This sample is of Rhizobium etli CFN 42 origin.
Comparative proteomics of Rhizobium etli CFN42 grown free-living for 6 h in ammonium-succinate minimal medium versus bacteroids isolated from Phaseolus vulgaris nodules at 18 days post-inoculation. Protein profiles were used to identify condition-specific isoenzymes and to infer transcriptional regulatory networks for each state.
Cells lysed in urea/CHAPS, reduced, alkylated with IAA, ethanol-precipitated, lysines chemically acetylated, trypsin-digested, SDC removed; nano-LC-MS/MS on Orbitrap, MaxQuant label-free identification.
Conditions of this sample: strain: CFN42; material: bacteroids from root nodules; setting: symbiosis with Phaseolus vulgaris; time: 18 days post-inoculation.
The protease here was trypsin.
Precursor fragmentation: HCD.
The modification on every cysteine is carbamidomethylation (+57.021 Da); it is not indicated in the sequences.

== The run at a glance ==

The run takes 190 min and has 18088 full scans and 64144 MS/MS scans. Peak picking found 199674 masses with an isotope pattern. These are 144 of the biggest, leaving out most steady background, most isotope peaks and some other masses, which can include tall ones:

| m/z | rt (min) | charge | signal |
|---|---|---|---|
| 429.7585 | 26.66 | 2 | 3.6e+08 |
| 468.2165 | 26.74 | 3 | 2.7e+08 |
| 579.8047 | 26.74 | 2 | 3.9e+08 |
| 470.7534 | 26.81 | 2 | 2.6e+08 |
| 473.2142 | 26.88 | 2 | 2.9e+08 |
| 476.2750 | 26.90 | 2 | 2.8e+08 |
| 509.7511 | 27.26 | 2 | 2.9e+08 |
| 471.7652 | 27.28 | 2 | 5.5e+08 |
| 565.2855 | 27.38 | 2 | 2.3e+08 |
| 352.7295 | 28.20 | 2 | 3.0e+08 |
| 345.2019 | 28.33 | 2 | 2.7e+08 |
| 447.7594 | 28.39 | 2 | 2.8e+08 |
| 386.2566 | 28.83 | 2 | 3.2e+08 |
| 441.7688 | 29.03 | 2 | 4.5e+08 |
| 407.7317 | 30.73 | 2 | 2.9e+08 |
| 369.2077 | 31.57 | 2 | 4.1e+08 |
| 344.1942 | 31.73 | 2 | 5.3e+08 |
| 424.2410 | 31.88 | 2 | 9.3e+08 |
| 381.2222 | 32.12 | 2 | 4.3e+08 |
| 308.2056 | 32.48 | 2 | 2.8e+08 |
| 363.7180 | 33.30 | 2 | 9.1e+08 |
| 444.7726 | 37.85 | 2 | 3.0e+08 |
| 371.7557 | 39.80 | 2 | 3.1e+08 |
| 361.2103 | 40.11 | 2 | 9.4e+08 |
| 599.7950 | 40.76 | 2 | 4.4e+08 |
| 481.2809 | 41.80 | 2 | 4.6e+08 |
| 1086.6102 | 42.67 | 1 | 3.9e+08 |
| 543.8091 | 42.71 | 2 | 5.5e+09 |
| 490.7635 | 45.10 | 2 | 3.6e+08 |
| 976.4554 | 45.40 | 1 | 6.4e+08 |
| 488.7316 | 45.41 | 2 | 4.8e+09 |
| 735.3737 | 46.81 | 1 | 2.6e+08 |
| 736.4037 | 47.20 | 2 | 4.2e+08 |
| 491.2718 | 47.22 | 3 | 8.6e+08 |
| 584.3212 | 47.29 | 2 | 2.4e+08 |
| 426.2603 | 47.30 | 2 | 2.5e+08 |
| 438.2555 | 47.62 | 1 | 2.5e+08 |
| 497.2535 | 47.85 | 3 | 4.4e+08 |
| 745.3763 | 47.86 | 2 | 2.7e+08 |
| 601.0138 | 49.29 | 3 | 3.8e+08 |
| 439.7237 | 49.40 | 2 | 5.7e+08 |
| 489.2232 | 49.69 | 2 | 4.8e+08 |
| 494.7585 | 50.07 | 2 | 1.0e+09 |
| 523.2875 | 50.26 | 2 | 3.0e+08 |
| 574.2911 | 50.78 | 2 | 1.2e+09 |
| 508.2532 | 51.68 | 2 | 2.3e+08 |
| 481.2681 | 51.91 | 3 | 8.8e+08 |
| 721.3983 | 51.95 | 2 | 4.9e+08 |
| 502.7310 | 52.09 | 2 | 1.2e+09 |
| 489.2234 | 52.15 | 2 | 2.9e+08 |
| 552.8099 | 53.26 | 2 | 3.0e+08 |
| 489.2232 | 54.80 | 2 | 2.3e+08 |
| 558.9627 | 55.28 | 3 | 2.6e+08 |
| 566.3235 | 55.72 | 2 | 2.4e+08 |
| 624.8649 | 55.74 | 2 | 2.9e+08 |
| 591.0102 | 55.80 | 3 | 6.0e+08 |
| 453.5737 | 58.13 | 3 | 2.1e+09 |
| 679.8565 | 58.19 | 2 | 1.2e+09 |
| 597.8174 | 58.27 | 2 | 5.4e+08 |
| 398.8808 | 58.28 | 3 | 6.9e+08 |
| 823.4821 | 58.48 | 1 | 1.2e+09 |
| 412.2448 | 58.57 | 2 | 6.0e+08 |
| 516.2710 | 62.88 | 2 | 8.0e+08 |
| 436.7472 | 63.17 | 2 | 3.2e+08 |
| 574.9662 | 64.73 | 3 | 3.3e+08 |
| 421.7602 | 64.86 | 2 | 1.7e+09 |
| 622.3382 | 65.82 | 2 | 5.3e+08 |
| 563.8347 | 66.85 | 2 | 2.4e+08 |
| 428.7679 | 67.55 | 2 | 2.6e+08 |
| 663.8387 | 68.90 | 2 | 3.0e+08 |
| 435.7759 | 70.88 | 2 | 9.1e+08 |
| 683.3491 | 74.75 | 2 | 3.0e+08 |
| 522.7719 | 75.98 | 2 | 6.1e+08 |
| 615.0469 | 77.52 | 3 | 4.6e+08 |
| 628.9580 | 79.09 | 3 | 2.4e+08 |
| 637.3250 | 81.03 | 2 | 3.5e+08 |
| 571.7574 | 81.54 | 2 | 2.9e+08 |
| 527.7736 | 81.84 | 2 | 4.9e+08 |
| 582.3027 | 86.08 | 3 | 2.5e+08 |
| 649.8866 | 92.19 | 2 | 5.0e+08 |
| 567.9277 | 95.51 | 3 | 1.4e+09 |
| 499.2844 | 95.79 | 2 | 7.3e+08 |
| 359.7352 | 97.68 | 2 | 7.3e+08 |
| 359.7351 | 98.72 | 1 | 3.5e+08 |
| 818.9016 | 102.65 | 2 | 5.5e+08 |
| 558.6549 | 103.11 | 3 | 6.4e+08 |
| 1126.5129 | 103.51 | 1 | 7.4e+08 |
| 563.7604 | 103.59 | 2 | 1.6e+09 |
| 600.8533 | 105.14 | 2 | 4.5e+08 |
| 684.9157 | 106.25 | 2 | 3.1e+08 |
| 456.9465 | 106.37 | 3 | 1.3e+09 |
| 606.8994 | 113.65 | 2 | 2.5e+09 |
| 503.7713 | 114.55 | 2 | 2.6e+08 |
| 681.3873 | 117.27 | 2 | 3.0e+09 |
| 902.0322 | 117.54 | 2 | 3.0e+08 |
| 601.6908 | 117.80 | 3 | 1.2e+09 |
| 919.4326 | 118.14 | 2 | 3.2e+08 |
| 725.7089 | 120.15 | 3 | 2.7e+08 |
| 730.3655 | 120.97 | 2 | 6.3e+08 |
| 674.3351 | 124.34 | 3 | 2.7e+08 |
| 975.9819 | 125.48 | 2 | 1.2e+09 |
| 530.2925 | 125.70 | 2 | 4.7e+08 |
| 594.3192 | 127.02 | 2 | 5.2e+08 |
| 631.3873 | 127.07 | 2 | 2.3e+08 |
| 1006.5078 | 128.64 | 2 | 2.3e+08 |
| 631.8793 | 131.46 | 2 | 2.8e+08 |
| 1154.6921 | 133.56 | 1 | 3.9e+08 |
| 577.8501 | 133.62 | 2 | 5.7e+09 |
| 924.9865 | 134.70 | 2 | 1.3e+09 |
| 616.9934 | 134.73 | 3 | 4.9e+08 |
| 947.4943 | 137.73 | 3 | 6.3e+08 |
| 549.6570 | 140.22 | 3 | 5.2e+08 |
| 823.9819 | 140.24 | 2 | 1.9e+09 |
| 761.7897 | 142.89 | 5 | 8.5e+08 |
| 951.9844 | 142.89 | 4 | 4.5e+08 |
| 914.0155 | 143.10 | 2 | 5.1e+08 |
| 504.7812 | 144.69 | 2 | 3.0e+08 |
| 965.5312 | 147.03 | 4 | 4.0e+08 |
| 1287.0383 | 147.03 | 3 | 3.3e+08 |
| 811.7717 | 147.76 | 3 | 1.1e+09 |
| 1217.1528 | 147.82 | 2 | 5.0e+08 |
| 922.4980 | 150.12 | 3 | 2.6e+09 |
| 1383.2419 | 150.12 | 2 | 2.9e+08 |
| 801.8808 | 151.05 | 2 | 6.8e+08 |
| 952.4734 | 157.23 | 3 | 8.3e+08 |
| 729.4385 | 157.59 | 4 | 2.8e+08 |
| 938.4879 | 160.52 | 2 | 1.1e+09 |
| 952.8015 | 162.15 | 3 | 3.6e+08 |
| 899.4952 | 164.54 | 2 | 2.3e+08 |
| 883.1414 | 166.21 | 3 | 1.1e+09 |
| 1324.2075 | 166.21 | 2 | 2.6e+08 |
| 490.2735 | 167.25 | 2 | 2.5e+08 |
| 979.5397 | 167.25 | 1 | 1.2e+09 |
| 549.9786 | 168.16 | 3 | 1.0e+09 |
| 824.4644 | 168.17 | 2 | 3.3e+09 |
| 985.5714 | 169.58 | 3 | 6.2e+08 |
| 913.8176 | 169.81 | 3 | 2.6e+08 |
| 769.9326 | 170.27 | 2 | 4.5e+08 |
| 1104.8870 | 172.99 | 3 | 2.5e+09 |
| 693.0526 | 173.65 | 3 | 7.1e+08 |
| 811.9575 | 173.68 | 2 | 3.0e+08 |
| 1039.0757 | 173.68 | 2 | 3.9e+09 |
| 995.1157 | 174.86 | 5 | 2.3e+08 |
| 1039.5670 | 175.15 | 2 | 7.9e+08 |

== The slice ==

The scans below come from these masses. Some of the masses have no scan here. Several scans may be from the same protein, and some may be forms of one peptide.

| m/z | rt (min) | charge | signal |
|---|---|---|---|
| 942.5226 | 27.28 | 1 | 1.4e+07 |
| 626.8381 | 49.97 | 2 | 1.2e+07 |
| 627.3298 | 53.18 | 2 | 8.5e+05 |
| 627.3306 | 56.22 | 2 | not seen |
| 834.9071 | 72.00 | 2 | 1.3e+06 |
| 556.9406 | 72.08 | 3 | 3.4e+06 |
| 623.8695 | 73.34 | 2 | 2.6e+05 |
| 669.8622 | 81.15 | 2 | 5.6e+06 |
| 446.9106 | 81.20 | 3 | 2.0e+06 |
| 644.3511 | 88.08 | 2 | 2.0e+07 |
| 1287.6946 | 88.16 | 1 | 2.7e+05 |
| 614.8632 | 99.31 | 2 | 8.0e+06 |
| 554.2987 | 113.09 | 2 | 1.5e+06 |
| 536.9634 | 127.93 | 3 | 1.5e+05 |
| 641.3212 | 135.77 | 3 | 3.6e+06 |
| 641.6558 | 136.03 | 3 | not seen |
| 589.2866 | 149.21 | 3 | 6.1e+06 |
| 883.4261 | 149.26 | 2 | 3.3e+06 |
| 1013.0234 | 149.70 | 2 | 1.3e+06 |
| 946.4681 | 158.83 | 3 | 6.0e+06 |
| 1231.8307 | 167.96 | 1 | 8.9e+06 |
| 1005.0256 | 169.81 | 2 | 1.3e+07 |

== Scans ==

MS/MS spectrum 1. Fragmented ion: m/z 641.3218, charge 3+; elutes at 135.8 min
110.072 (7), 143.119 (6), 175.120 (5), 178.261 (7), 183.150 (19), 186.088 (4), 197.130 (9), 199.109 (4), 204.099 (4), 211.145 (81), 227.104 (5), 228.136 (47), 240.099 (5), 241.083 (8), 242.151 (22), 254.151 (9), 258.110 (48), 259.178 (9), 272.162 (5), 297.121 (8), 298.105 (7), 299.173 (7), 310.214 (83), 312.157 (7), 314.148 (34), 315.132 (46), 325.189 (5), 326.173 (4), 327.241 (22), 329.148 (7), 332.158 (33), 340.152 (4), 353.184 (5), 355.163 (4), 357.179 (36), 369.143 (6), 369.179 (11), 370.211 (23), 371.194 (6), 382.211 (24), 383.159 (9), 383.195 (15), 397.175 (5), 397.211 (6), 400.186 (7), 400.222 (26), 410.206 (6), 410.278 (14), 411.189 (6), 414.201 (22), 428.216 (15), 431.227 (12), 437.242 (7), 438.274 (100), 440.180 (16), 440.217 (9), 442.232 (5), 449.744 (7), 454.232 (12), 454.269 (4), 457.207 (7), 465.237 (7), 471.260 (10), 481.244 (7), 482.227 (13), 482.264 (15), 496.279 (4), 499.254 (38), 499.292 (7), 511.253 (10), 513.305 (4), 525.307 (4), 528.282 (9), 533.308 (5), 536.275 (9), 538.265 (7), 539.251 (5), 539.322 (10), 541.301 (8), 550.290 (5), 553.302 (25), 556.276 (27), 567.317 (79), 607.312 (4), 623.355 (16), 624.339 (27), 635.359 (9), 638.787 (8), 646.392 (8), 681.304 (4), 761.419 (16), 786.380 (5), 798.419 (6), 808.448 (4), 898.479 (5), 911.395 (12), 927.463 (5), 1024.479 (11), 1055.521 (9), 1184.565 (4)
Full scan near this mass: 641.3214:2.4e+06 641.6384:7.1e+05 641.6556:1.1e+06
Identified fragments:
y1: 175.120
y5: 533.308
y6: 646.392
y7: 761.419
y8: 898.479
y8(2+): 449.744
b5: 681.304
b7: 911.395
b8: 1024.479
b10(2+): 638.787
imm. H: 110.072
Proposed peptide: RFFDDTELHDLASSIR (0.90)
Protein: Chromosome partitioning protein B (parB, Q2K2S4)

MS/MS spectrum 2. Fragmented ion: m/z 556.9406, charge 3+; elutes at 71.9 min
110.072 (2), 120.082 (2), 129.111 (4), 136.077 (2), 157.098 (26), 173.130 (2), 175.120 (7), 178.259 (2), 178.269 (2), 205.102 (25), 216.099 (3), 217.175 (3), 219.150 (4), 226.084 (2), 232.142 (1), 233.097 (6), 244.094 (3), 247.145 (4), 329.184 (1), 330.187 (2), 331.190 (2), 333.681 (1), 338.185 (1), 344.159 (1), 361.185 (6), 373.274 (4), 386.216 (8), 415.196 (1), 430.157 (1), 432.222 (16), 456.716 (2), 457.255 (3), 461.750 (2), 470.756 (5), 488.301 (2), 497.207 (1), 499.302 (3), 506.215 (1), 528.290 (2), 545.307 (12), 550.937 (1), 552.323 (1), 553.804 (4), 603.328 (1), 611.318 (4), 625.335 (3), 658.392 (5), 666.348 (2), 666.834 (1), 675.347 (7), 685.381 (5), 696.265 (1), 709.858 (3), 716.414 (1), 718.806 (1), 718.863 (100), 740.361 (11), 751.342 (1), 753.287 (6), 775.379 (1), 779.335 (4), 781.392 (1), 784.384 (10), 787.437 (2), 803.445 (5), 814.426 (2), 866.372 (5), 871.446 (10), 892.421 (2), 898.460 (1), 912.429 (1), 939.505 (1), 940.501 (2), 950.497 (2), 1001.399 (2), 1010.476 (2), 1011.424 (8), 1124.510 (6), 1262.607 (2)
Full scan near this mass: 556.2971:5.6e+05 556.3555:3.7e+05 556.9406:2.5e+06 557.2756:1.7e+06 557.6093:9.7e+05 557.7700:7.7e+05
Identified fragments:
y1: 175.120
y3: 361.185
y4: 432.222
y5: 545.307
y6: 658.392
y7: 787.437
y8: 950.497
y9(2+): 553.804
y10(2+): 611.318
y11(2+): 675.347
y12(2+): 718.863
y13(2+): 784.384
b2: 233.097
b8: 1011.424
b8(2+): 506.215
b9: 1124.510
y3-17: 344.159
y4-17: 415.196
y11-18(2+): 666.348
y11-17(2+): 666.834
y12-18(2+): 709.858
y13-18(2+): 775.379
b8-18(2+): 497.207
a2: 205.102
precursor-18(3+): 550.937
internal SQ: 216.099
imm. Y: 136.077
Proposed peptide: TMSQDRYEIIAGER (0.99)
Protein: Chromosome partitioning protein B (parB, Q2K2S4)
Probable co-eluting peptide: NEGEWIPNR, charge 2, m/z 557.77; its peaks: b2 244.094, y3 386.216, b4 430.157, y4 499.302, y5 685.381, y6 814.426, y7 871.446

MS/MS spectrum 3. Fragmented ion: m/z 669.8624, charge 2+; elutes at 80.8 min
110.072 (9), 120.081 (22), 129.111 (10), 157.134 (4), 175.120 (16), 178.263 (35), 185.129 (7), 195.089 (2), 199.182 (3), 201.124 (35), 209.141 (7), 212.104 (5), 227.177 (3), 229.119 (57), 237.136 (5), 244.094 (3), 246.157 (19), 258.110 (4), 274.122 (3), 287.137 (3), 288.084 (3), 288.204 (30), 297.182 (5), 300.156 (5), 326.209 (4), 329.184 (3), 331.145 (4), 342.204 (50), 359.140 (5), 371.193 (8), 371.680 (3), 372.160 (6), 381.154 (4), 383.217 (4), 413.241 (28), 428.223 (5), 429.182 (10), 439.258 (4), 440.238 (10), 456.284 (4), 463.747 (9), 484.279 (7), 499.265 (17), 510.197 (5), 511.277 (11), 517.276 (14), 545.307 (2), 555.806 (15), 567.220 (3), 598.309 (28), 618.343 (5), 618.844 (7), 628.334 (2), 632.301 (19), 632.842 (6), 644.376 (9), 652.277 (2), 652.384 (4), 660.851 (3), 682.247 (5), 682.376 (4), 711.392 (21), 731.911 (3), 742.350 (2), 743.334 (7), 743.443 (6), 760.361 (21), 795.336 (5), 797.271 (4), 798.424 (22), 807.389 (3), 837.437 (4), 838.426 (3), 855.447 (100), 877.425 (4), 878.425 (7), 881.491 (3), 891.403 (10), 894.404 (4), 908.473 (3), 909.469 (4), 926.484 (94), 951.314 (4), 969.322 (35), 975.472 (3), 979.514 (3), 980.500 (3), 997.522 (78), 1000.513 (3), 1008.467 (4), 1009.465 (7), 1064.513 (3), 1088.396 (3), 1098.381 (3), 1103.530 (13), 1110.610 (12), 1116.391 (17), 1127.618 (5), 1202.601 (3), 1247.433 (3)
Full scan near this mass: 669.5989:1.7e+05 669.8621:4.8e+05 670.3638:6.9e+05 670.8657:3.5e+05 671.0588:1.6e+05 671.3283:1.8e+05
Identified fragments:
y1: 175.120
y2: 246.157
y3: 383.217
y4: 440.238
y5: 511.277
y6: 598.309
y7: 711.392
y8: 798.424
y9: 855.447
y9(2+): 428.223
y10: 926.484
y10(2+): 463.747
y11: 997.522
y11(2+): 499.265
y12: 1110.610
y12(2+): 555.806
b2: 229.119
b3: 342.204
b4: 413.241
b5: 484.279
b7: 628.334
y9-18: 837.437
y9-17: 838.426
y10-18: 908.473
y11-18: 979.514
y11-17: 980.500
a2: 201.124
a5: 456.284
precursor-18(2+): 660.851
internal LA-28: 157.134
internal LA: 185.129
internal LL-28: 199.182
internal LL: 227.177
internal AAGS: 287.137
internal AGSL: 329.184
imm. H: 110.072
y10-18+i: 909.469
Proposed peptide: DLLAAGSLSAGHAR (0.99)
Protein: Chromosome partitioning protein B (parB, Q2K2S4)
Probable co-eluting peptide: HGADEGDDGDFMQDGGDIR, charge 3, m/z 669.60; its peaks: b2 195.089, y2 288.204, b4 381.154, b5 510.197, y5 517.276, b6 567.220, y6 632.301, b7 682.247, y7 760.361, b8 797.271, y8 891.403, b10 969.322, b11 1116.391, b12 1247.433

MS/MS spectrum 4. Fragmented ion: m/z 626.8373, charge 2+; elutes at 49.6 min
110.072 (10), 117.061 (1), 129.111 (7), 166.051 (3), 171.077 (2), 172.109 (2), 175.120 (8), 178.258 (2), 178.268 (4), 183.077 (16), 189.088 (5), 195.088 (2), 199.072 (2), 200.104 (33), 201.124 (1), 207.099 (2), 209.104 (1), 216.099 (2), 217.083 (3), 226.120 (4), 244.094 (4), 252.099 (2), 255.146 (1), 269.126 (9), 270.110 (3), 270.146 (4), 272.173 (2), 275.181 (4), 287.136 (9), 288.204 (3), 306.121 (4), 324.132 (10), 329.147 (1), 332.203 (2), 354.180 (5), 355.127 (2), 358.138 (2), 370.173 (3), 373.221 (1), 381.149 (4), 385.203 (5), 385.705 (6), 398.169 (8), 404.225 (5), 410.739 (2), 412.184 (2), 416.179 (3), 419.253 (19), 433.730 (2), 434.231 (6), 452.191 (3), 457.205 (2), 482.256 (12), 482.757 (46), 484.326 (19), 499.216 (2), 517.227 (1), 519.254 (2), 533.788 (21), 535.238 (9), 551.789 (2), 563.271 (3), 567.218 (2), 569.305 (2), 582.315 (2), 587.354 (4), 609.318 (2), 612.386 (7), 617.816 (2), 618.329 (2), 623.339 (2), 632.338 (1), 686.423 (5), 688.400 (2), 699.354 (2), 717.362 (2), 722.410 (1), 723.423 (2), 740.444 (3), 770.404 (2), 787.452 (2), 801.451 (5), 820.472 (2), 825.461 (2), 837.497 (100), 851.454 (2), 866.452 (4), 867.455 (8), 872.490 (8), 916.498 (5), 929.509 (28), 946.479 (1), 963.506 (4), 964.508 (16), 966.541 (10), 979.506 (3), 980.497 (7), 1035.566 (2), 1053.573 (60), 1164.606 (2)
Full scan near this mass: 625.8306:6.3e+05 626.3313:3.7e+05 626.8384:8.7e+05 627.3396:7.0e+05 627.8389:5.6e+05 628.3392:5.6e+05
Identified fragments:
y1: 175.120
y2: 288.204
y4: 484.326
y5: 612.386
y6: 740.444
y7: 837.497
y7(2+): 419.253
y8: 966.541
y9: 1053.573
b2: 200.104
b3: 287.136
b4: 416.179
y6-17: 723.423
y7-17: 820.472
y7-17(2+): 410.739
y9-18: 1035.566
y10-17: 1164.606
y10-18(2+): 582.315
b2-17: 183.077
b3-18: 269.126
b3-17: 270.110
b4-18: 398.169
a2: 172.109
precursor-17(2+): 618.329
internal SE-28: 189.088
internal SE-18: 199.072
internal QS: 216.099
internal SE: 217.083
internal PQ: 226.120
internal PQQ: 354.180
Proposed peptide: AQSEPQQPVLR (0.99)
Protein: Chromosome partitioning protein B (parB, Q2K2S4)

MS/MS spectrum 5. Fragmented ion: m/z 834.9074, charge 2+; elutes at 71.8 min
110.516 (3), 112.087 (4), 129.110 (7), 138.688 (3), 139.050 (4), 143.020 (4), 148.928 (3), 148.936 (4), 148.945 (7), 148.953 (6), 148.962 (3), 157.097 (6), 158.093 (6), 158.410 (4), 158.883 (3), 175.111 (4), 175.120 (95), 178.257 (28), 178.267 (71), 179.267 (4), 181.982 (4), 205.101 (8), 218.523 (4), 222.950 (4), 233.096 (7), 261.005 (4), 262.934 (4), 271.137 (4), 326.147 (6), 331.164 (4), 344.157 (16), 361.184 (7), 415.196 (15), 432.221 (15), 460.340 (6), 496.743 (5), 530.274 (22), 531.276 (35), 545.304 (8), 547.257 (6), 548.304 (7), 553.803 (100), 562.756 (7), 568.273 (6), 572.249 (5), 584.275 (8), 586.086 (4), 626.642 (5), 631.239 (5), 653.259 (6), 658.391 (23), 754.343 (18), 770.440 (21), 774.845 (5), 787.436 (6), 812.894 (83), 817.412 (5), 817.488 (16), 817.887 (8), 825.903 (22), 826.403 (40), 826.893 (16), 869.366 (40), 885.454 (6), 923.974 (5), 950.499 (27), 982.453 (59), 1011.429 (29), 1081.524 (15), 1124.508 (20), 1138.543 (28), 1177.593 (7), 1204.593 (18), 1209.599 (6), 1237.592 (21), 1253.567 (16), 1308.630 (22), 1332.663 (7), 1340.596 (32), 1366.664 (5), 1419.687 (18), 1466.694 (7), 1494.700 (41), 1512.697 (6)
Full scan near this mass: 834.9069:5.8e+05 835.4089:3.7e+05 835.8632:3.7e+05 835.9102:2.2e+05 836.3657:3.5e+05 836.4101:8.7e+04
Same neutral mass as scan 2, at another charge and at about the same time. Recurring here: scan 2's y1, y3, y4, y5, y6, y7, y8 and y9(2+).
Identified fragments:
y1: 175.120
y3: 361.184
y4: 432.221
y5: 545.304
y6: 658.391
y7: 787.436
y8: 950.499
y9(2+): 553.803
b2: 233.096
b8: 1011.429
b9: 1124.508
b9(2+): 562.756
b10: 1237.592
b11: 1308.630
b13: 1494.700
y1-17: 158.093
y3-17: 344.157
y4-17: 415.196
y10-17: 1204.593
y11-17: 1332.663
y12-17: 1419.687
a2: 205.101
a10: 1209.599
a13: 1466.694
precursor-18(2+): 825.903
imm. R-17: 112.087
precursor-18(2+)+i: 826.403
Proposed peptide: TMSQDRYEIIAGER (0.99)
Protein: Chromosome partitioning protein B (parB, Q2K2S4)
Probable co-eluting peptide: GSGESDGVIDGEYTER, charge 2, m/z 835.86; its peaks: y4 568.273, y6 754.343, y7 869.366, y8 982.453, y9 1081.524, y10 1138.543, y11 1253.567, y12 1340.596

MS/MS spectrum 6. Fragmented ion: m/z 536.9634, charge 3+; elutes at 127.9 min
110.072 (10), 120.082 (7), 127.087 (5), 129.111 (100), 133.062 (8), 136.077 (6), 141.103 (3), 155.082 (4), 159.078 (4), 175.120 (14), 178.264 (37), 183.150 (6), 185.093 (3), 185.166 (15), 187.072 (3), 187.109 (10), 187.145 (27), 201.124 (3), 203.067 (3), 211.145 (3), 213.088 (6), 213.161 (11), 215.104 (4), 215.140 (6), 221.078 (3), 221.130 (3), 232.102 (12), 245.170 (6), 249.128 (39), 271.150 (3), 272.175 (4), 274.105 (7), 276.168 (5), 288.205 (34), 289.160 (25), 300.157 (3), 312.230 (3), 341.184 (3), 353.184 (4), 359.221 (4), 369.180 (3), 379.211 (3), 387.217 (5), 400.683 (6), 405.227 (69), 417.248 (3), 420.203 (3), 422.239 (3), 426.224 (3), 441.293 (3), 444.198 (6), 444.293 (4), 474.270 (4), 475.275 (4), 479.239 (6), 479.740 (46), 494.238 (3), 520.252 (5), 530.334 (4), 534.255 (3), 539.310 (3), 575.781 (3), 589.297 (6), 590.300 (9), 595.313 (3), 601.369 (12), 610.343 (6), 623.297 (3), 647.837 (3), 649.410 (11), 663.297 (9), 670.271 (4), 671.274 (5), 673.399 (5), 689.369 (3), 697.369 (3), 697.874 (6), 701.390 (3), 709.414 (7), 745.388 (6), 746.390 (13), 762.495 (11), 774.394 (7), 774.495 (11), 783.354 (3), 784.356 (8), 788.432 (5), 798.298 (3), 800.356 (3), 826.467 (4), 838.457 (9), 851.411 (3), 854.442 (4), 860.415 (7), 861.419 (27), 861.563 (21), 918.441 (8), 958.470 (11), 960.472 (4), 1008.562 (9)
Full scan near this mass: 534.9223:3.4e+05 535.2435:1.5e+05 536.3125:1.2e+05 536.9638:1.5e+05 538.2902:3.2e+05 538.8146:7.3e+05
Identified fragments:
y1: 175.120
y3: 426.224
y4: 539.310
y5: 610.343
y6: 709.414
y7: 838.457
y9: 1008.562
y13(2+): 697.874
b2: 215.140
y13-17(2+): 689.369
a2: 187.145
imm. H: 110.072
Proposed peptide: TLSDALGLEVAINHR (0.90)
Protein: Chromosome partitioning protein B (parB, Q2K2S4)

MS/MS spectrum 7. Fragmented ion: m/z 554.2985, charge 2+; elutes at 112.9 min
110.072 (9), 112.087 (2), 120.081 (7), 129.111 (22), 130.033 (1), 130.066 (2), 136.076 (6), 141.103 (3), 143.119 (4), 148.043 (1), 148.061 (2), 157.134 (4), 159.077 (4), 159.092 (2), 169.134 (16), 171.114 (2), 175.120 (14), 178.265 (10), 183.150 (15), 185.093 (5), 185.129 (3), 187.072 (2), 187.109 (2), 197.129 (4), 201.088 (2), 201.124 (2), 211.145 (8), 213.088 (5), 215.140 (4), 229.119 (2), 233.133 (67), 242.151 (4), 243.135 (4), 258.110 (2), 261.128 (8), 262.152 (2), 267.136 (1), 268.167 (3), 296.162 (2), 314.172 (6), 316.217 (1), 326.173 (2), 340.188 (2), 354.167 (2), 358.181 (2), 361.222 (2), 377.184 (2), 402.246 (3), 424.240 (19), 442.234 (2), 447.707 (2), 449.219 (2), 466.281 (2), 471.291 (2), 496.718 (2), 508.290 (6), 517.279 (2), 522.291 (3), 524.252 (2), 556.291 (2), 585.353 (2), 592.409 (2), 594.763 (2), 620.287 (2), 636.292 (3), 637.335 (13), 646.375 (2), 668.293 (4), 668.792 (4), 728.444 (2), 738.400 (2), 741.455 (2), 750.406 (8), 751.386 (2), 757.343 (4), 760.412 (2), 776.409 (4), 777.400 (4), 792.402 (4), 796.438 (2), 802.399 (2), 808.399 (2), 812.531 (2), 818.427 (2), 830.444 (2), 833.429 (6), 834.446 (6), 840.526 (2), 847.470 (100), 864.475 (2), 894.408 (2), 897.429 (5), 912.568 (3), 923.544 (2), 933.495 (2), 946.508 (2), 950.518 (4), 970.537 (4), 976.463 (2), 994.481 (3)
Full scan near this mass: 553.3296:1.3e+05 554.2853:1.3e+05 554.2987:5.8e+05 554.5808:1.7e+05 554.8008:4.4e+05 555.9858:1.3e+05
Identified fragments:
y1: 175.120
y2: 262.152
y3: 361.222
y4: 508.290
y5: 637.335
y7: 847.470
y7(2+): 424.240
b2: 261.128
b3: 358.181
y7-17: 830.444
b2-64: 197.129
a2: 233.133
internal IP-28: 183.150
internal VS: 187.109
internal IP: 211.145
internal IE-28: 215.140
internal IE: 243.135
internal PIE: 340.188
imm. R-17: 112.087
imm. F: 120.081
Proposed peptide: M[Oxidation]IPIEFVSR (0.99)
Protein: Chromosome partitioning protein B (parB, Q2K2S4)

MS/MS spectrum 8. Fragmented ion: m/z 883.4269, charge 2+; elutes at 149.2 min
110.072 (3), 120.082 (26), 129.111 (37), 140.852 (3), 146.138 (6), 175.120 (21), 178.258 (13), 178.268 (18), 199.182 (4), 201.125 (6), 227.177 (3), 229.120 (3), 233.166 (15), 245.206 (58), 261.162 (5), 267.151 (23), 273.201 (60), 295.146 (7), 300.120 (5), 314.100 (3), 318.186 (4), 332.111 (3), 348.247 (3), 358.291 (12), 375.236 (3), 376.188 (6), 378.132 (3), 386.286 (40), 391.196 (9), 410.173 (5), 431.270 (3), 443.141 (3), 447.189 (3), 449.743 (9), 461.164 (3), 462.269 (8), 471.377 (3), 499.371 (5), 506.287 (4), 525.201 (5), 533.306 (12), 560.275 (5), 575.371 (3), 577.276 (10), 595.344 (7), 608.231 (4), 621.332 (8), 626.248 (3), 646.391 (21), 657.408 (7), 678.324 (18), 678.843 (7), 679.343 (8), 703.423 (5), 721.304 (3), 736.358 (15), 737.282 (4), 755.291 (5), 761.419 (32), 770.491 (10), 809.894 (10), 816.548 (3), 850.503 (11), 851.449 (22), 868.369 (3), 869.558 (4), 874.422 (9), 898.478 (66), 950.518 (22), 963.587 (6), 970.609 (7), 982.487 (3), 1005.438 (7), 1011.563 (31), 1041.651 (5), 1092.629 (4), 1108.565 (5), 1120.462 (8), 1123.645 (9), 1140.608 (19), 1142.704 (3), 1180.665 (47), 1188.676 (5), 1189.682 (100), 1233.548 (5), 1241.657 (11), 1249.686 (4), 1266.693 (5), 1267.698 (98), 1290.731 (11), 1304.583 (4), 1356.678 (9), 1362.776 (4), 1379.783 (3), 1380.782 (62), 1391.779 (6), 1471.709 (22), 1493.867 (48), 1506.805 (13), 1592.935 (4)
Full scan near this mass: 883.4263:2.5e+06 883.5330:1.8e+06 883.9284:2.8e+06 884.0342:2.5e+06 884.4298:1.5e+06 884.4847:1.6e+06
Relative to scan 1, this peptide measures about 156.10 Da lighter. Shared peaks include scan 1's y1, y5, y6, y7, y8 and y8(2+). Moved by the same mass: scan 1's b5 to 525.201 (b4 here), b7 to 755.291 (b6 here), b8 to 868.369 (b7 here).
Identified fragments:
y1: 175.120
y3: 375.236
y4: 462.269
y5: 533.306
y6: 646.391
y7: 761.419
y8: 898.478
y8(2+): 449.743
y9: 1011.563
y9(2+): 506.287
y10: 1140.608
y11: 1241.657
y11(2+): 621.332
y12: 1356.678
y12(2+): 678.843
y13: 1471.709
y13(2+): 736.358
y14(2+): 809.894
b2: 295.146
b3: 410.173
b4: 525.201
b5: 626.248
b6: 755.291
b7: 868.369
b8: 1005.438
b9: 1120.462
b10: 1233.548
b11: 1304.583
b6-18: 737.282
a2: 267.151
precursor-18(2+): 874.422
internal DDT-18: 314.100
internal DDT: 332.111
internal FDD: 378.132
imm. H: 110.072
imm. F: 120.082
y12(2+)+i: 679.343
Proposed peptide: FFDDTELHDLASSIR (0.99)
Protein: Chromosome partitioning protein B (parB, Q2K2S4)

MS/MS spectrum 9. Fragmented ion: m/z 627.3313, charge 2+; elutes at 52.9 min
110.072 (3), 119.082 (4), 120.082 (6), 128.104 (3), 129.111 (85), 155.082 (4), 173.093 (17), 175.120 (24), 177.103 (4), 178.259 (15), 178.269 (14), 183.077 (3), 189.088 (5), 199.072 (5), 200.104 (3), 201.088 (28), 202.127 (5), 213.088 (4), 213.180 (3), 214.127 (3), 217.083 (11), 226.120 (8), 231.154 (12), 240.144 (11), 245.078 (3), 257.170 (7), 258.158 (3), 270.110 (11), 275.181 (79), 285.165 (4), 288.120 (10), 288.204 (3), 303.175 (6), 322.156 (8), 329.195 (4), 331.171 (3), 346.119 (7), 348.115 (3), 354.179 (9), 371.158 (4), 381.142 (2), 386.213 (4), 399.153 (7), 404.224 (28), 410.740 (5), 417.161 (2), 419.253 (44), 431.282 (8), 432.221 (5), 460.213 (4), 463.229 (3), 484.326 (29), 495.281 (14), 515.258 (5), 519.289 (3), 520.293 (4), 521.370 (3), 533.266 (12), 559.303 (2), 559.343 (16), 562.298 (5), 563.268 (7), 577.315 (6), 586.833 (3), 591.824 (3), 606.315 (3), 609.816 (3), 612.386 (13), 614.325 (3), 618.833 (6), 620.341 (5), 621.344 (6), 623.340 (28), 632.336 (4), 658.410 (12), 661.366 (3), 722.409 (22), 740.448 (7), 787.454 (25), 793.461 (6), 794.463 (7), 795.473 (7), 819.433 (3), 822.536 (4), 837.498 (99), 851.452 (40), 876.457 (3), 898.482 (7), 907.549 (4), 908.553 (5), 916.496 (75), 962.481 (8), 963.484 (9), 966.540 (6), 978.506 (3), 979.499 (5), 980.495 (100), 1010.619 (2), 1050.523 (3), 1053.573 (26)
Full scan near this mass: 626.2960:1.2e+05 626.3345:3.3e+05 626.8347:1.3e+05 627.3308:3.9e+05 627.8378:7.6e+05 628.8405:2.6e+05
Compared with scan 4, the neutral mass is about 0.99 Da heavier. Shared peaks include scan 4's y2, y4, y5, y6, y7, y7(2+), y8 and y9. Shifted by that mass: scan 4's b2 to 201.088, b3 to 288.120, b4 to 417.161.
Identified fragments:
y1: 175.120
y2: 288.204
y4: 484.326
y5: 612.386
y6: 740.448
y7: 837.498
y7(2+): 419.253
y8: 966.540
y9: 1053.573
b2: 201.088
b3: 288.120
b4: 417.161
y7-17(2+): 410.740
b2-18: 183.077
b3-18: 270.110
b4-18: 399.153
a2: 173.093
internal PQQ: 354.179
Proposed peptide: AQ[Deamidated]SEPQQPVLR (0.99)
Protein: Chromosome partitioning protein B (parB, Q2K2S4)

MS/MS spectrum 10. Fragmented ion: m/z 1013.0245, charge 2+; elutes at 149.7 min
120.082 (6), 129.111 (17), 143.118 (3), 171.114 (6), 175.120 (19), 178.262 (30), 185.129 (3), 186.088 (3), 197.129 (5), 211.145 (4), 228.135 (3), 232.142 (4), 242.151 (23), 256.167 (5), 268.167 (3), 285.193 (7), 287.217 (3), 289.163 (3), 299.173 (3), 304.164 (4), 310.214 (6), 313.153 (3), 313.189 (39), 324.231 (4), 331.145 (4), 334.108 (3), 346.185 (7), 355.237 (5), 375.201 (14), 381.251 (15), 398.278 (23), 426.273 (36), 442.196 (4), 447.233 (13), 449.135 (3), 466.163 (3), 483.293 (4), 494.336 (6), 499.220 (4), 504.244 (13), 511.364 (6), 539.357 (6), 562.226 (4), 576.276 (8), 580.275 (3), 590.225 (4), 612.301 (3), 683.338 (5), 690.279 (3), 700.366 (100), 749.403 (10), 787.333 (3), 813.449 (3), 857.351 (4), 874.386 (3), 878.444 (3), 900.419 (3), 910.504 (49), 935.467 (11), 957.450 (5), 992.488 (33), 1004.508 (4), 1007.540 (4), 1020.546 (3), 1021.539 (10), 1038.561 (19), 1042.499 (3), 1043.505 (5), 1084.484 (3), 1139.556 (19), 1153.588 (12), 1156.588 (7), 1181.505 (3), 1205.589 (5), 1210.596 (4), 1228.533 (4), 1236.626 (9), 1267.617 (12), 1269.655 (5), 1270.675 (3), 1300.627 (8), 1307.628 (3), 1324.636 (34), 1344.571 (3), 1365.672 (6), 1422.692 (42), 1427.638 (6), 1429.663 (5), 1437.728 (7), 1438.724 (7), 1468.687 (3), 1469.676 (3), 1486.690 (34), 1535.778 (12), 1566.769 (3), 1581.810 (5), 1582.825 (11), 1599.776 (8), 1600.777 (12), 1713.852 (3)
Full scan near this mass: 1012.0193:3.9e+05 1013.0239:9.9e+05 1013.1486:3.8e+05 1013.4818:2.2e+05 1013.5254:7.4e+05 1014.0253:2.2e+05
Identified fragments:
y1: 175.120
y2: 304.164
y3: 375.201
y4: 504.244
y6: 700.366
y7: 813.449
y8: 910.504
y9: 1038.561
y10: 1153.588
y11: 1300.627
y12: 1429.663
y13: 1486.690
y14: 1599.776
b2: 171.114
b3: 242.151
b4: 313.189
b5: 426.273
b6: 539.357
y6-17: 683.338
y9-18: 1020.546
y9-17: 1021.539
y11-64: 1236.626
y12-64: 1365.672
y13-64: 1422.692
y13-18: 1468.687
y13-17: 1469.676
y14-64: 1535.778
a2: 143.118
a4: 285.193
a5: 398.278
a6: 511.364
precursor-17(2+): 1004.508
internal LA: 185.129
internal PV: 197.129
internal PI: 211.145
internal LAA: 256.167
internal IPV: 310.214
internal GEM[Oxidation]: 334.108
internal ALIG: 355.237
internal GEM[Oxidation]D: 449.135
y14+i: 1600.777
Proposed peptide: GLAALIGEM[Oxidation]DQPIPVEAER (0.99)
Protein: Chromosome partitioning protein B (parB, Q2K2S4)

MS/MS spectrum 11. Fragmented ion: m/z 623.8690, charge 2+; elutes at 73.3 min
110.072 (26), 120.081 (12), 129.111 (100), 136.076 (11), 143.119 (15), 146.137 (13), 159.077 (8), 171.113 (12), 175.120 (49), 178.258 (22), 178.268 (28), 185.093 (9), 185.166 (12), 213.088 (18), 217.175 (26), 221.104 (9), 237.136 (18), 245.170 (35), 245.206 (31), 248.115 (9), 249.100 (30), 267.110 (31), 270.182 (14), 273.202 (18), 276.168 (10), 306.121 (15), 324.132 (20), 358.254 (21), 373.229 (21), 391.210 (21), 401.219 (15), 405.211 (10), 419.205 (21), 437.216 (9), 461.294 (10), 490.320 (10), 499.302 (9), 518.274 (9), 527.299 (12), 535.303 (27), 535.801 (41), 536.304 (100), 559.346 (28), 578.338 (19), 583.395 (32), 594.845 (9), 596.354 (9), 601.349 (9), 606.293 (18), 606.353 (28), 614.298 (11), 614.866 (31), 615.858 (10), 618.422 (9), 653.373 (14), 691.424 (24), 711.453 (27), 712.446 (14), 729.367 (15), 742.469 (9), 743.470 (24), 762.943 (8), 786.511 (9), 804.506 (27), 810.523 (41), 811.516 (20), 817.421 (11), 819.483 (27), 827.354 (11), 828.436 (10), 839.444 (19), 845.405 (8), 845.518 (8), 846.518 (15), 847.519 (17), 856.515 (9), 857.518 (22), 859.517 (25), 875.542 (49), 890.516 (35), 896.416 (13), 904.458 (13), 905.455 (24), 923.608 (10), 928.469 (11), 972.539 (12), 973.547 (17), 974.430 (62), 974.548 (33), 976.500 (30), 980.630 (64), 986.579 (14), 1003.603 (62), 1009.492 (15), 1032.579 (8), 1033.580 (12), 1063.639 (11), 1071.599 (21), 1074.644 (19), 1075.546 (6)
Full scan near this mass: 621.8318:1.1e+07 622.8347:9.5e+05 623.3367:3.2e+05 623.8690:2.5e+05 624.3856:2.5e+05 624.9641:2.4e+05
Identified fragments:
y1: 175.120
y5: 583.395
y6: 711.453
y7: 810.523
y8: 923.608
y9: 980.630
y10(2+): 559.346
b2: 267.110
b3: 324.132
b4: 437.216
b9: 973.547
b2-18: 249.100
b3-18: 306.121
b4-18: 419.205
b5-18: 518.274
precursor-18(2+): 614.866
internal GIV: 270.182
imm. H: 110.072
Proposed peptide: Q[Deamidated]HGIVQPIVVR (0.99)
Protein: Chromosome partitioning protein B (parB, Q2K2S4)

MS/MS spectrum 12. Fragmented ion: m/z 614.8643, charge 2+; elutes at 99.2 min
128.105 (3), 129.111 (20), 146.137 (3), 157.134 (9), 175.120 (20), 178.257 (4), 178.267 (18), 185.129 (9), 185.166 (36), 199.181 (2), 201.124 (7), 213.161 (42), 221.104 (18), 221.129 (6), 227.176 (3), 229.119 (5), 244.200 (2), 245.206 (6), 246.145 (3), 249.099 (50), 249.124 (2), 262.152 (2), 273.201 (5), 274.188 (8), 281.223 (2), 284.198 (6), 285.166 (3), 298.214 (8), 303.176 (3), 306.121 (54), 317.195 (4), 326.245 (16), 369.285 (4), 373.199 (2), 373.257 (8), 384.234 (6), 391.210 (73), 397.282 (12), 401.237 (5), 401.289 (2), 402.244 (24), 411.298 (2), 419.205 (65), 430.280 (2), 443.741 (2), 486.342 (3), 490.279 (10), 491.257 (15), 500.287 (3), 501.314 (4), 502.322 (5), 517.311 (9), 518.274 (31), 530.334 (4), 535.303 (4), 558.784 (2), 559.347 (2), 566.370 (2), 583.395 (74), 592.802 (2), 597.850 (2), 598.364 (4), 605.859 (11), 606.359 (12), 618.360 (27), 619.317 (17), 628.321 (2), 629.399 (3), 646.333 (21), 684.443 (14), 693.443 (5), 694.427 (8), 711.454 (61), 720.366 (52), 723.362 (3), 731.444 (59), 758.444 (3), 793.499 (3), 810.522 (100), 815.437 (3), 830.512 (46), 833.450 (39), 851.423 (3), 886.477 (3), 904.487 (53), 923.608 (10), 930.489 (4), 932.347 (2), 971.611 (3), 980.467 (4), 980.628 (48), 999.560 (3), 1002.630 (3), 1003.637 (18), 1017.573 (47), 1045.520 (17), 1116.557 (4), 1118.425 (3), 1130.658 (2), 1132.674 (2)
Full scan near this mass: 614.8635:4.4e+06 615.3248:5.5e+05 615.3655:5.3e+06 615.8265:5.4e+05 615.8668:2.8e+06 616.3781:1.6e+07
Compared with scan 11, this peptide measures about 18.01 Da lighter. The peaks in common include that scan's y1, y5, y6, y7, y8, y9 and y10(2+). Shifted by that mass: that scan's b2 to 249.099, b3 to 306.121, b4 to 419.205.
Identified fragments:
y1: 175.120
y2: 274.188
y3: 373.257
y4: 486.342
y5: 583.395
y6: 711.454
y7: 810.522
y8: 923.608
y9: 980.628
y10(2+): 559.347
b2: 249.099
b3: 306.121
b4: 419.205
b5: 518.274
b6: 646.333
y5-17: 566.370
y6-17: 694.427
y7-17: 793.499
b6-18: 628.321
a2: 221.104
a4: 391.210
a5: 490.279
precursor-18(2+): 605.859
precursor-18(2+)+i: 606.359
Proposed peptide: [Gln->pyro-Glu]-QHGIVQPIVVR (0.99)
Protein: Chromosome partitioning protein B (parB, Q2K2S4)
Probable co-eluting peptide: VLLALTQAGTSR, charge 2, m/z 615.37; its peaks: b2 213.161, y2 262.152, b3 326.245, b4 397.282, y5 491.257, y6 619.317, y7 720.366, y8 833.450, y9 904.487, y10 1017.573, y11 1130.658

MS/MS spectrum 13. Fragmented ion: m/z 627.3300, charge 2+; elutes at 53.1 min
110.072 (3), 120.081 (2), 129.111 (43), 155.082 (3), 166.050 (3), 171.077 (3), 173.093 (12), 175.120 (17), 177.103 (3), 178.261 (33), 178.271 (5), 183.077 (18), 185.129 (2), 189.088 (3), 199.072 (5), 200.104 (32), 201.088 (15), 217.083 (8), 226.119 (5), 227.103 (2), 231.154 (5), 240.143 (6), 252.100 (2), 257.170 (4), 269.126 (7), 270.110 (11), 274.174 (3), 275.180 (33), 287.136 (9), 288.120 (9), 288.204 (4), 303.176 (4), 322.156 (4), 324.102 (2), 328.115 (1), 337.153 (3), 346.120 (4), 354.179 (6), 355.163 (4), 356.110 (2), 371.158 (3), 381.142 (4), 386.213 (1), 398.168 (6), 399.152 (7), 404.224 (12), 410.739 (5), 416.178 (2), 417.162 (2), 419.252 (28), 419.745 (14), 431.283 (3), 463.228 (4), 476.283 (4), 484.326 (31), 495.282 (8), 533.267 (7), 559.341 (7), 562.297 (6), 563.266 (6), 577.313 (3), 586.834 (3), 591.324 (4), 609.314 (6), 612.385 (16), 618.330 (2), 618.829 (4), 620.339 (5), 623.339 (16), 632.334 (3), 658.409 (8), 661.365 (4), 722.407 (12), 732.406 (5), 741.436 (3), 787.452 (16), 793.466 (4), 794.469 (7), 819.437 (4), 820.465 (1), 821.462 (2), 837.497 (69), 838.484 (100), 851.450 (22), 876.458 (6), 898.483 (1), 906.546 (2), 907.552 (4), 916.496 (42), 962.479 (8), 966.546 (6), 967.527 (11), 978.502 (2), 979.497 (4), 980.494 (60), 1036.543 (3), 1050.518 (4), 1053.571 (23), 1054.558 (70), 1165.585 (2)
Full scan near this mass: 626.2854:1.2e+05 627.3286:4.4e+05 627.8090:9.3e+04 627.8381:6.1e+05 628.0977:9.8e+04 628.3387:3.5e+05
The same precursor as scan 9 and at about the same time. A modification may sit on another residue here, which would move the fragments between the two sites. Shared peaks include scan 9's y1, y2, y4 and y5.
Identified fragments:
y1: 175.120
y2: 288.204
y4: 484.326
y5: 612.385
y6: 741.436
y7: 838.484
y7(2+): 419.745
y8: 967.527
y9: 1054.558
b2: 200.104
b3: 287.136
b4: 416.178
y7-17: 821.462
y9-18: 1036.543
y10-17: 1165.585
b2-17: 183.077
b3-18: 269.126
b3-17: 270.110
b4-18: 398.168
b4-17: 399.152
precursor-18(2+): 618.330
internal PQ[Deamidated]Q: 355.163
Proposed peptide: AQSEPQ[Deamidated]QPVLR (0.98)
Protein: Chromosome partitioning protein B (parB, Q2K2S4)

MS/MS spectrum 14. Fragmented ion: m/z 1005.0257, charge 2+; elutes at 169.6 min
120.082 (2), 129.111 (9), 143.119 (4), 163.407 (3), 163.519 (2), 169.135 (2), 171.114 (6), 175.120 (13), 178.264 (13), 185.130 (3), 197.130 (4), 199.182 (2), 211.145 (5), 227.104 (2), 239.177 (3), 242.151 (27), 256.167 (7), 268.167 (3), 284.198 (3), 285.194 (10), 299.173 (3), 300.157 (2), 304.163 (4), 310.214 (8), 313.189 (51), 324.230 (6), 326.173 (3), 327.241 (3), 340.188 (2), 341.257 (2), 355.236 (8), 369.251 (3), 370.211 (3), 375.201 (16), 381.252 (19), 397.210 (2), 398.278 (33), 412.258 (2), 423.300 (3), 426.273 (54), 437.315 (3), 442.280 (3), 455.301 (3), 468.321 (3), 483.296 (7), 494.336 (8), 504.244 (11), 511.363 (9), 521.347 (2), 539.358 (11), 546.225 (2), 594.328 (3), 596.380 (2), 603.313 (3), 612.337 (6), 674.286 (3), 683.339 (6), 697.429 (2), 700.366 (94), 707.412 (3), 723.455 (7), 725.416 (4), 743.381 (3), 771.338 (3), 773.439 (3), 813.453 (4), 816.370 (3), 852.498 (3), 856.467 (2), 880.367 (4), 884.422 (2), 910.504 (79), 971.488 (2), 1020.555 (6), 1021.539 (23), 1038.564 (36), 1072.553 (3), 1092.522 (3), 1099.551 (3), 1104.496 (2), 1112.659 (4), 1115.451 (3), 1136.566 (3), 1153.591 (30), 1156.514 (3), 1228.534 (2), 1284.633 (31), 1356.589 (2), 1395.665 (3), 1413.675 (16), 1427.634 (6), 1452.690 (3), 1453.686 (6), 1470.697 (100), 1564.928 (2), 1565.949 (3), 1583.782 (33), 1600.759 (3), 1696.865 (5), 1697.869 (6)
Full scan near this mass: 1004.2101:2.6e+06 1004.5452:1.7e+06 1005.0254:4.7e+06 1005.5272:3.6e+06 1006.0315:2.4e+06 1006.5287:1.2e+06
Relative to scan 10, the neutral mass is about 16.00 Da lighter. Recurring here: scan 10's y2, y3, y4, y6, y7, y8, y9 and y10. Moved by the same mass: scan 10's y11 to 1284.633, y12 to 1413.675, y13 to 1470.697, y14 to 1583.782.
Identified fragments:
y1: 175.120
y2: 304.163
y3: 375.201
y4: 504.244
y5: 603.313
y6: 700.366
y7: 813.453
y8: 910.504
y9: 1038.564
y10: 1153.591
y11: 1284.633
y12: 1413.675
y13: 1470.697
y14: 1583.782
y15: 1696.865
b2: 171.114
b3: 242.151
b4: 313.189
b5: 426.273
b6: 539.358
b7: 596.380
b9: 856.467
b10: 971.488
b11: 1099.551
y6-17: 683.339
y9-18: 1020.555
y9-17: 1021.539
y10-17: 1136.566
y12-18: 1395.665
y13-18: 1452.690
b6-18: 521.347
b8-18: 707.412
a2: 143.119
a4: 285.194
a5: 398.278
a6: 511.363
internal PV-28: 169.135
internal LA: 185.130
internal PV: 197.130
internal PI: 211.145
internal LAA: 256.167
internal LIG: 284.198
internal IGE: 300.157
internal IPV: 310.214
internal PVE: 326.173
internal ALIG: 355.236
internal LAAL: 369.251
internal PVEA: 397.210
y13-18+i: 1453.686
y15+i: 1697.869
Proposed peptide: GLAALIGEMDQPIPVEAER (0.99)
Protein: Chromosome partitioning protein B (parB, Q2K2S4)

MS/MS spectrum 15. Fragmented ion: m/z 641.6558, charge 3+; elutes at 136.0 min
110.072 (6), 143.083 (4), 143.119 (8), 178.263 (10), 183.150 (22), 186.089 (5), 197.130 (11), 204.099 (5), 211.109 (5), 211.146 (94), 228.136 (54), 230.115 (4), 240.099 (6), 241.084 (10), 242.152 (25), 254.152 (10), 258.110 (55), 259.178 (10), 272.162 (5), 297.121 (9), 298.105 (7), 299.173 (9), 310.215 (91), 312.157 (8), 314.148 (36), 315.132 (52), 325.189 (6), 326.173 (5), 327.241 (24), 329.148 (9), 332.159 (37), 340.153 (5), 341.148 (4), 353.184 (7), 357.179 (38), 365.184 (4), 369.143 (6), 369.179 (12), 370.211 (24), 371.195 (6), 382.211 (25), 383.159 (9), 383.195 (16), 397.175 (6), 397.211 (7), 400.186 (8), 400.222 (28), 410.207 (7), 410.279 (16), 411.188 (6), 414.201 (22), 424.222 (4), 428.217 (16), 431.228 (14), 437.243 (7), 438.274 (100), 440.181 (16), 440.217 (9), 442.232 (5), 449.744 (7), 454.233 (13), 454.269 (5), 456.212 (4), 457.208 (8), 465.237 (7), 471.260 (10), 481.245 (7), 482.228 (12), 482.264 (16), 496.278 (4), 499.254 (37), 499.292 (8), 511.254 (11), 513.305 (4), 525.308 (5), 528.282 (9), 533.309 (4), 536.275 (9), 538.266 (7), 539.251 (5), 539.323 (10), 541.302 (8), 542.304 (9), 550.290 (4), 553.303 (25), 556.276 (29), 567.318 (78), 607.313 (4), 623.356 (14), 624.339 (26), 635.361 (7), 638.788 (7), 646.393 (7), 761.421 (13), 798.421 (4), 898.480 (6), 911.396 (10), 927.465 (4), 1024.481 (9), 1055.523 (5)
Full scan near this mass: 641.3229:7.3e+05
Identified fragments:
y5: 533.309
y6: 646.393
y7: 761.421
y8: 898.480
y8(2+): 449.744
b7: 911.396
b8: 1024.481
b10(2+): 638.788
imm. H: 110.072
Proposed peptide: RFFDDTELHDLASSIR selected as M+1 (0.50)
Protein: Chromosome partitioning protein B (parB, Q2K2S4), if the peptide is right

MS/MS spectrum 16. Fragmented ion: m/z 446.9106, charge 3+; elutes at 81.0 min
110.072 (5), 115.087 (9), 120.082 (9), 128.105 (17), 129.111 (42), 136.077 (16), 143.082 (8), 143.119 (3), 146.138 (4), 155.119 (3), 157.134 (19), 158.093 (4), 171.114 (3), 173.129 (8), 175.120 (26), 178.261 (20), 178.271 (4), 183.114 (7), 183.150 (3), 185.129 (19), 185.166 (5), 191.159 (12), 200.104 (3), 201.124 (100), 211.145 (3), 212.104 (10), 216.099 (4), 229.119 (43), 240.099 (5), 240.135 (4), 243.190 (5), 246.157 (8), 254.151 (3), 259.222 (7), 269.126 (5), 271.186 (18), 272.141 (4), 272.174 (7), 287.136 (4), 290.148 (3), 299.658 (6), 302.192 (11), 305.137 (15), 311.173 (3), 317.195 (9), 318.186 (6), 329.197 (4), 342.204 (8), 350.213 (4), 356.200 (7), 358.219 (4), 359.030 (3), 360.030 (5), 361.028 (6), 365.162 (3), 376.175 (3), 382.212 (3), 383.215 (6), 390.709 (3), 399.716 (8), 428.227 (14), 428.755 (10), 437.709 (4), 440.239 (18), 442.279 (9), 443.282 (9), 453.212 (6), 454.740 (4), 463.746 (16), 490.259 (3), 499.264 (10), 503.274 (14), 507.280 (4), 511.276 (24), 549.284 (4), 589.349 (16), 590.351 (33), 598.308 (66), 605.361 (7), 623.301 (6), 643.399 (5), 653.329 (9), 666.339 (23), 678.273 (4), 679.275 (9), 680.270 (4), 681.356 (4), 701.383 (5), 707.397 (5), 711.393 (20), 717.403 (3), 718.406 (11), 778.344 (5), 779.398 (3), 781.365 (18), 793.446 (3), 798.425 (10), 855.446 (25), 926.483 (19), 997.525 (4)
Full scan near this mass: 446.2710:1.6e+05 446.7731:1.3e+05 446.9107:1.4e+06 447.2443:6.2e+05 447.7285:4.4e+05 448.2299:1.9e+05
Same neutral mass as scan 3, at another charge and at about the same time. The peaks in common include that scan's y7, y8, y9, y9(2+), y10, y10(2+), y11 and y11(2+).
Identified fragments:
y1: 175.120
y2: 246.157
y3: 383.215
y4: 440.239
y5: 511.276
y6: 598.308
y6(2+): 299.658
y7: 711.393
y7(2+): 356.200
y8: 798.425
y8(2+): 399.716
y9: 855.446
y9(2+): 428.227
y10: 926.483
y10(2+): 463.746
y11: 997.525
y11(2+): 499.264
b2: 229.119
b3: 342.204
y1-17: 158.093
y8-18(2+): 390.709
y10-18(2+): 454.740
y11-18(2+): 490.259
a2: 201.124
internal AA-28: 115.087
internal AA: 143.082
internal LA-28: 157.134
internal LA: 185.129
internal AAG: 200.104
internal AGS: 216.099
internal AAGS: 287.136
imm. H: 110.072
Proposed peptide: DLLAAGSLSAGHAR (0.99)
Protein: Chromosome partitioning protein B (parB, Q2K2S4)
Probable co-eluting peptide: LDYWAAR, charge 2, m/z 447.73; its peaks: y3 317.195, y4 503.274, y5 666.339, y6 781.365

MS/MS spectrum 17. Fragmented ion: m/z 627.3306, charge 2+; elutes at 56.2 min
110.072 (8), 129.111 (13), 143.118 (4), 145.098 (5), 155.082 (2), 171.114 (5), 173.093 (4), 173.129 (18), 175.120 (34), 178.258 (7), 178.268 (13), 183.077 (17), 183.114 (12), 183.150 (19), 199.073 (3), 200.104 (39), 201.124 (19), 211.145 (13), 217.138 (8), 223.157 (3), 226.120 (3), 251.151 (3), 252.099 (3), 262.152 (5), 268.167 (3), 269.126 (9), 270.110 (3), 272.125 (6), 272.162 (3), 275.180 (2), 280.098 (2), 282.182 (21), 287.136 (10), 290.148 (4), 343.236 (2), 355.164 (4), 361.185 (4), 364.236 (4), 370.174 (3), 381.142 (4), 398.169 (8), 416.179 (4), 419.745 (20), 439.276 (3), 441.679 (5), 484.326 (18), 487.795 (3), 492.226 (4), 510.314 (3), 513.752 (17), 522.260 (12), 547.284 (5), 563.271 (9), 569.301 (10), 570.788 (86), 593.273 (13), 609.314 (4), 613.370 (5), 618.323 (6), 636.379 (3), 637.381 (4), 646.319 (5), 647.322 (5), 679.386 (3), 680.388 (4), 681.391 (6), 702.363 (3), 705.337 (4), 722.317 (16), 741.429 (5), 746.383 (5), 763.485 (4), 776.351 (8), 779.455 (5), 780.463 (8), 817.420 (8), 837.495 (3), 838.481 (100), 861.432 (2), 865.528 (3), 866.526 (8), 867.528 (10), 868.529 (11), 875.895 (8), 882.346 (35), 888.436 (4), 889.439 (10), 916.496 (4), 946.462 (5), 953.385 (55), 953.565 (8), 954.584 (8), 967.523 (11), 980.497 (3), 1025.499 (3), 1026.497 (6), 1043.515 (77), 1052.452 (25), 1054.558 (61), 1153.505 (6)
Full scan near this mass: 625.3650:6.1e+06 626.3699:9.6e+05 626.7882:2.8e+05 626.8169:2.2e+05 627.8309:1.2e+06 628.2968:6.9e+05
Same precursor as scan 13, but 3 min later. A modification may sit on another residue here, which would move the fragments between the two sites. Recurring here: scan 13's b4, y1, y4, y6, y7, y7(2+), y8 and y9.
Identified fragments:
y1: 175.120
y4: 484.326
y5: 613.370
y6: 741.429
y7: 838.481
y7(2+): 419.745
y8: 967.523
y9: 1054.558
b2: 200.104
b3: 287.136
b4: 416.179
b2-17: 183.077
b3-18: 269.126
b3-17: 270.110
b4-18: 398.169
precursor-18(2+): 618.323
internal EPQ: 355.164
Proposed peptide: AQSEPQQ[Deamidated]PVLR (0.95)
Protein: Chromosome partitioning protein B (parB, Q2K2S4)

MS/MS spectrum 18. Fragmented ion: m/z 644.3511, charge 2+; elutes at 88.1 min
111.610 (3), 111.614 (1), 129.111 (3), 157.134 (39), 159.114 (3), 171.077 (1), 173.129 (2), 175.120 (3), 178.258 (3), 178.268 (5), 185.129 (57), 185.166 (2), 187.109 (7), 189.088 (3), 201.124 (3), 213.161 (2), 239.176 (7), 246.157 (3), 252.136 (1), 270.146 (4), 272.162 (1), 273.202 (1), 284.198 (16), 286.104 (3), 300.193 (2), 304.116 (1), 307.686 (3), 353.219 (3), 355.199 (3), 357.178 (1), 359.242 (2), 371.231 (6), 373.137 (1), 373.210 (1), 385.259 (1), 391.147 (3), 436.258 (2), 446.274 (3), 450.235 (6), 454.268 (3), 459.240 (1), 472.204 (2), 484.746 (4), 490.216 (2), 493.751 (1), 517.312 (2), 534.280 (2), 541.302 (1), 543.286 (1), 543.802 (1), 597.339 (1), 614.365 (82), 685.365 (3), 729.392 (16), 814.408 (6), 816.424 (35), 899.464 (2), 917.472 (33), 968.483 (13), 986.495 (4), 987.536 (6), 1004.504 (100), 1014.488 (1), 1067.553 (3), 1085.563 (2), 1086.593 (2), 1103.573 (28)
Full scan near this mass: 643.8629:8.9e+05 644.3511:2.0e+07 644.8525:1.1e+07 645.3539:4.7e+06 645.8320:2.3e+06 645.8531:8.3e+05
Identified fragments:
y1: 175.120
y2: 246.157
y3: 359.242
y4: 446.274
y5: 517.312
y6: 614.365
y6(2+): 307.686
y7: 729.392
y8: 816.424
y9: 917.472
y9(2+): 459.240
y10: 1004.504
y11: 1103.573
b2: 185.129
b3: 284.198
b4: 371.231
y6-17: 597.339
y9-18: 899.464
y9-18(2+): 450.235
y10-18: 986.495
y10-18(2+): 493.751
y11-18: 1085.563
y11-18(2+): 543.286
b4-18: 353.219
b5-18: 454.268
b6-18: 541.302
a2: 157.134
internal VS-28: 159.114
internal ST-18: 171.077
internal SL-28: 173.129
internal LV-28: 185.166
internal VS: 187.109
internal ST: 189.088
internal SL: 201.124
internal LV: 213.161
internal ASL: 272.162
internal TSD-18: 286.104
internal LVS: 300.193
internal TSD: 304.116
internal STSD: 391.147
Proposed peptide: ALVSTSDPASLAR (0.99)
Protein: Chromosome partitioning protein B (parB, Q2K2S4)

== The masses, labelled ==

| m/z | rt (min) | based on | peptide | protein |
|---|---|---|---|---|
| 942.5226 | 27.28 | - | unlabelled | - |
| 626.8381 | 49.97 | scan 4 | AQSEPQQPVLR | parB |
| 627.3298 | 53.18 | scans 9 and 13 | AQ[Deamidated]SEPQQPVLR | parB |
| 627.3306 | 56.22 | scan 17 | AQSEPQQ[Deamidated]PVLR | parB |
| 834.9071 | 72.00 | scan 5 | TMSQDRYEIIAGER | parB |
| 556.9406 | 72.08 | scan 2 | TMSQDRYEIIAGER | parB |
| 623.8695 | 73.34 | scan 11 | Q[Deamidated]HGIVQPIVVR | parB |
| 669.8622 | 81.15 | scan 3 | DLLAAGSLSAGHAR | parB |
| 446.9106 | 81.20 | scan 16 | DLLAAGSLSAGHAR | parB |
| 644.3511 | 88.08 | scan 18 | ALVSTSDPASLAR | parB |
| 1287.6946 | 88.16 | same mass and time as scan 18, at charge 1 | ALVSTSDPASLAR | parB |
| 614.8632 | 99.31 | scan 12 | [Gln->pyro-Glu]-QHGIVQPIVVR | parB |
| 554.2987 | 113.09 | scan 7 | M[Oxidation]IPIEFVSR | parB |
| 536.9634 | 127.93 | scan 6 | TLSDALGLEVAINHR | parB |
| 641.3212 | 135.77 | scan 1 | RFFDDTELHDLASSIR | parB |
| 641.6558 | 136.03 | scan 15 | RFFDDTELHDLASSIR selected as M+1 (uncertain) | parB, if the peptide is right |
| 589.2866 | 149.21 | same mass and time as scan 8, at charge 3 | FFDDTELHDLASSIR | parB |
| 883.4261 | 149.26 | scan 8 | FFDDTELHDLASSIR | parB |
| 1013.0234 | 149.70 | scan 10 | GLAALIGEM[Oxidation]DQPIPVEAER | parB |
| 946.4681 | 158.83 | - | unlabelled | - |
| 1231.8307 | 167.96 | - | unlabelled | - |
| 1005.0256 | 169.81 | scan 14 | GLAALIGEMDQPIPVEAER | parB |

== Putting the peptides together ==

- Scans 1, 2, 3, 4, 5, 6, 7, 8, 9, 10, 11, 12, 13, 14, 16, 17 and 18: 10 peptides of Chromosome partitioning protein B (parB, Q2K2S4). These scans cover residues 13-31, 38-46, 53-93, 181-207, 229-239 and 253-267 of its 293 residues. Scan 15 may belong here too.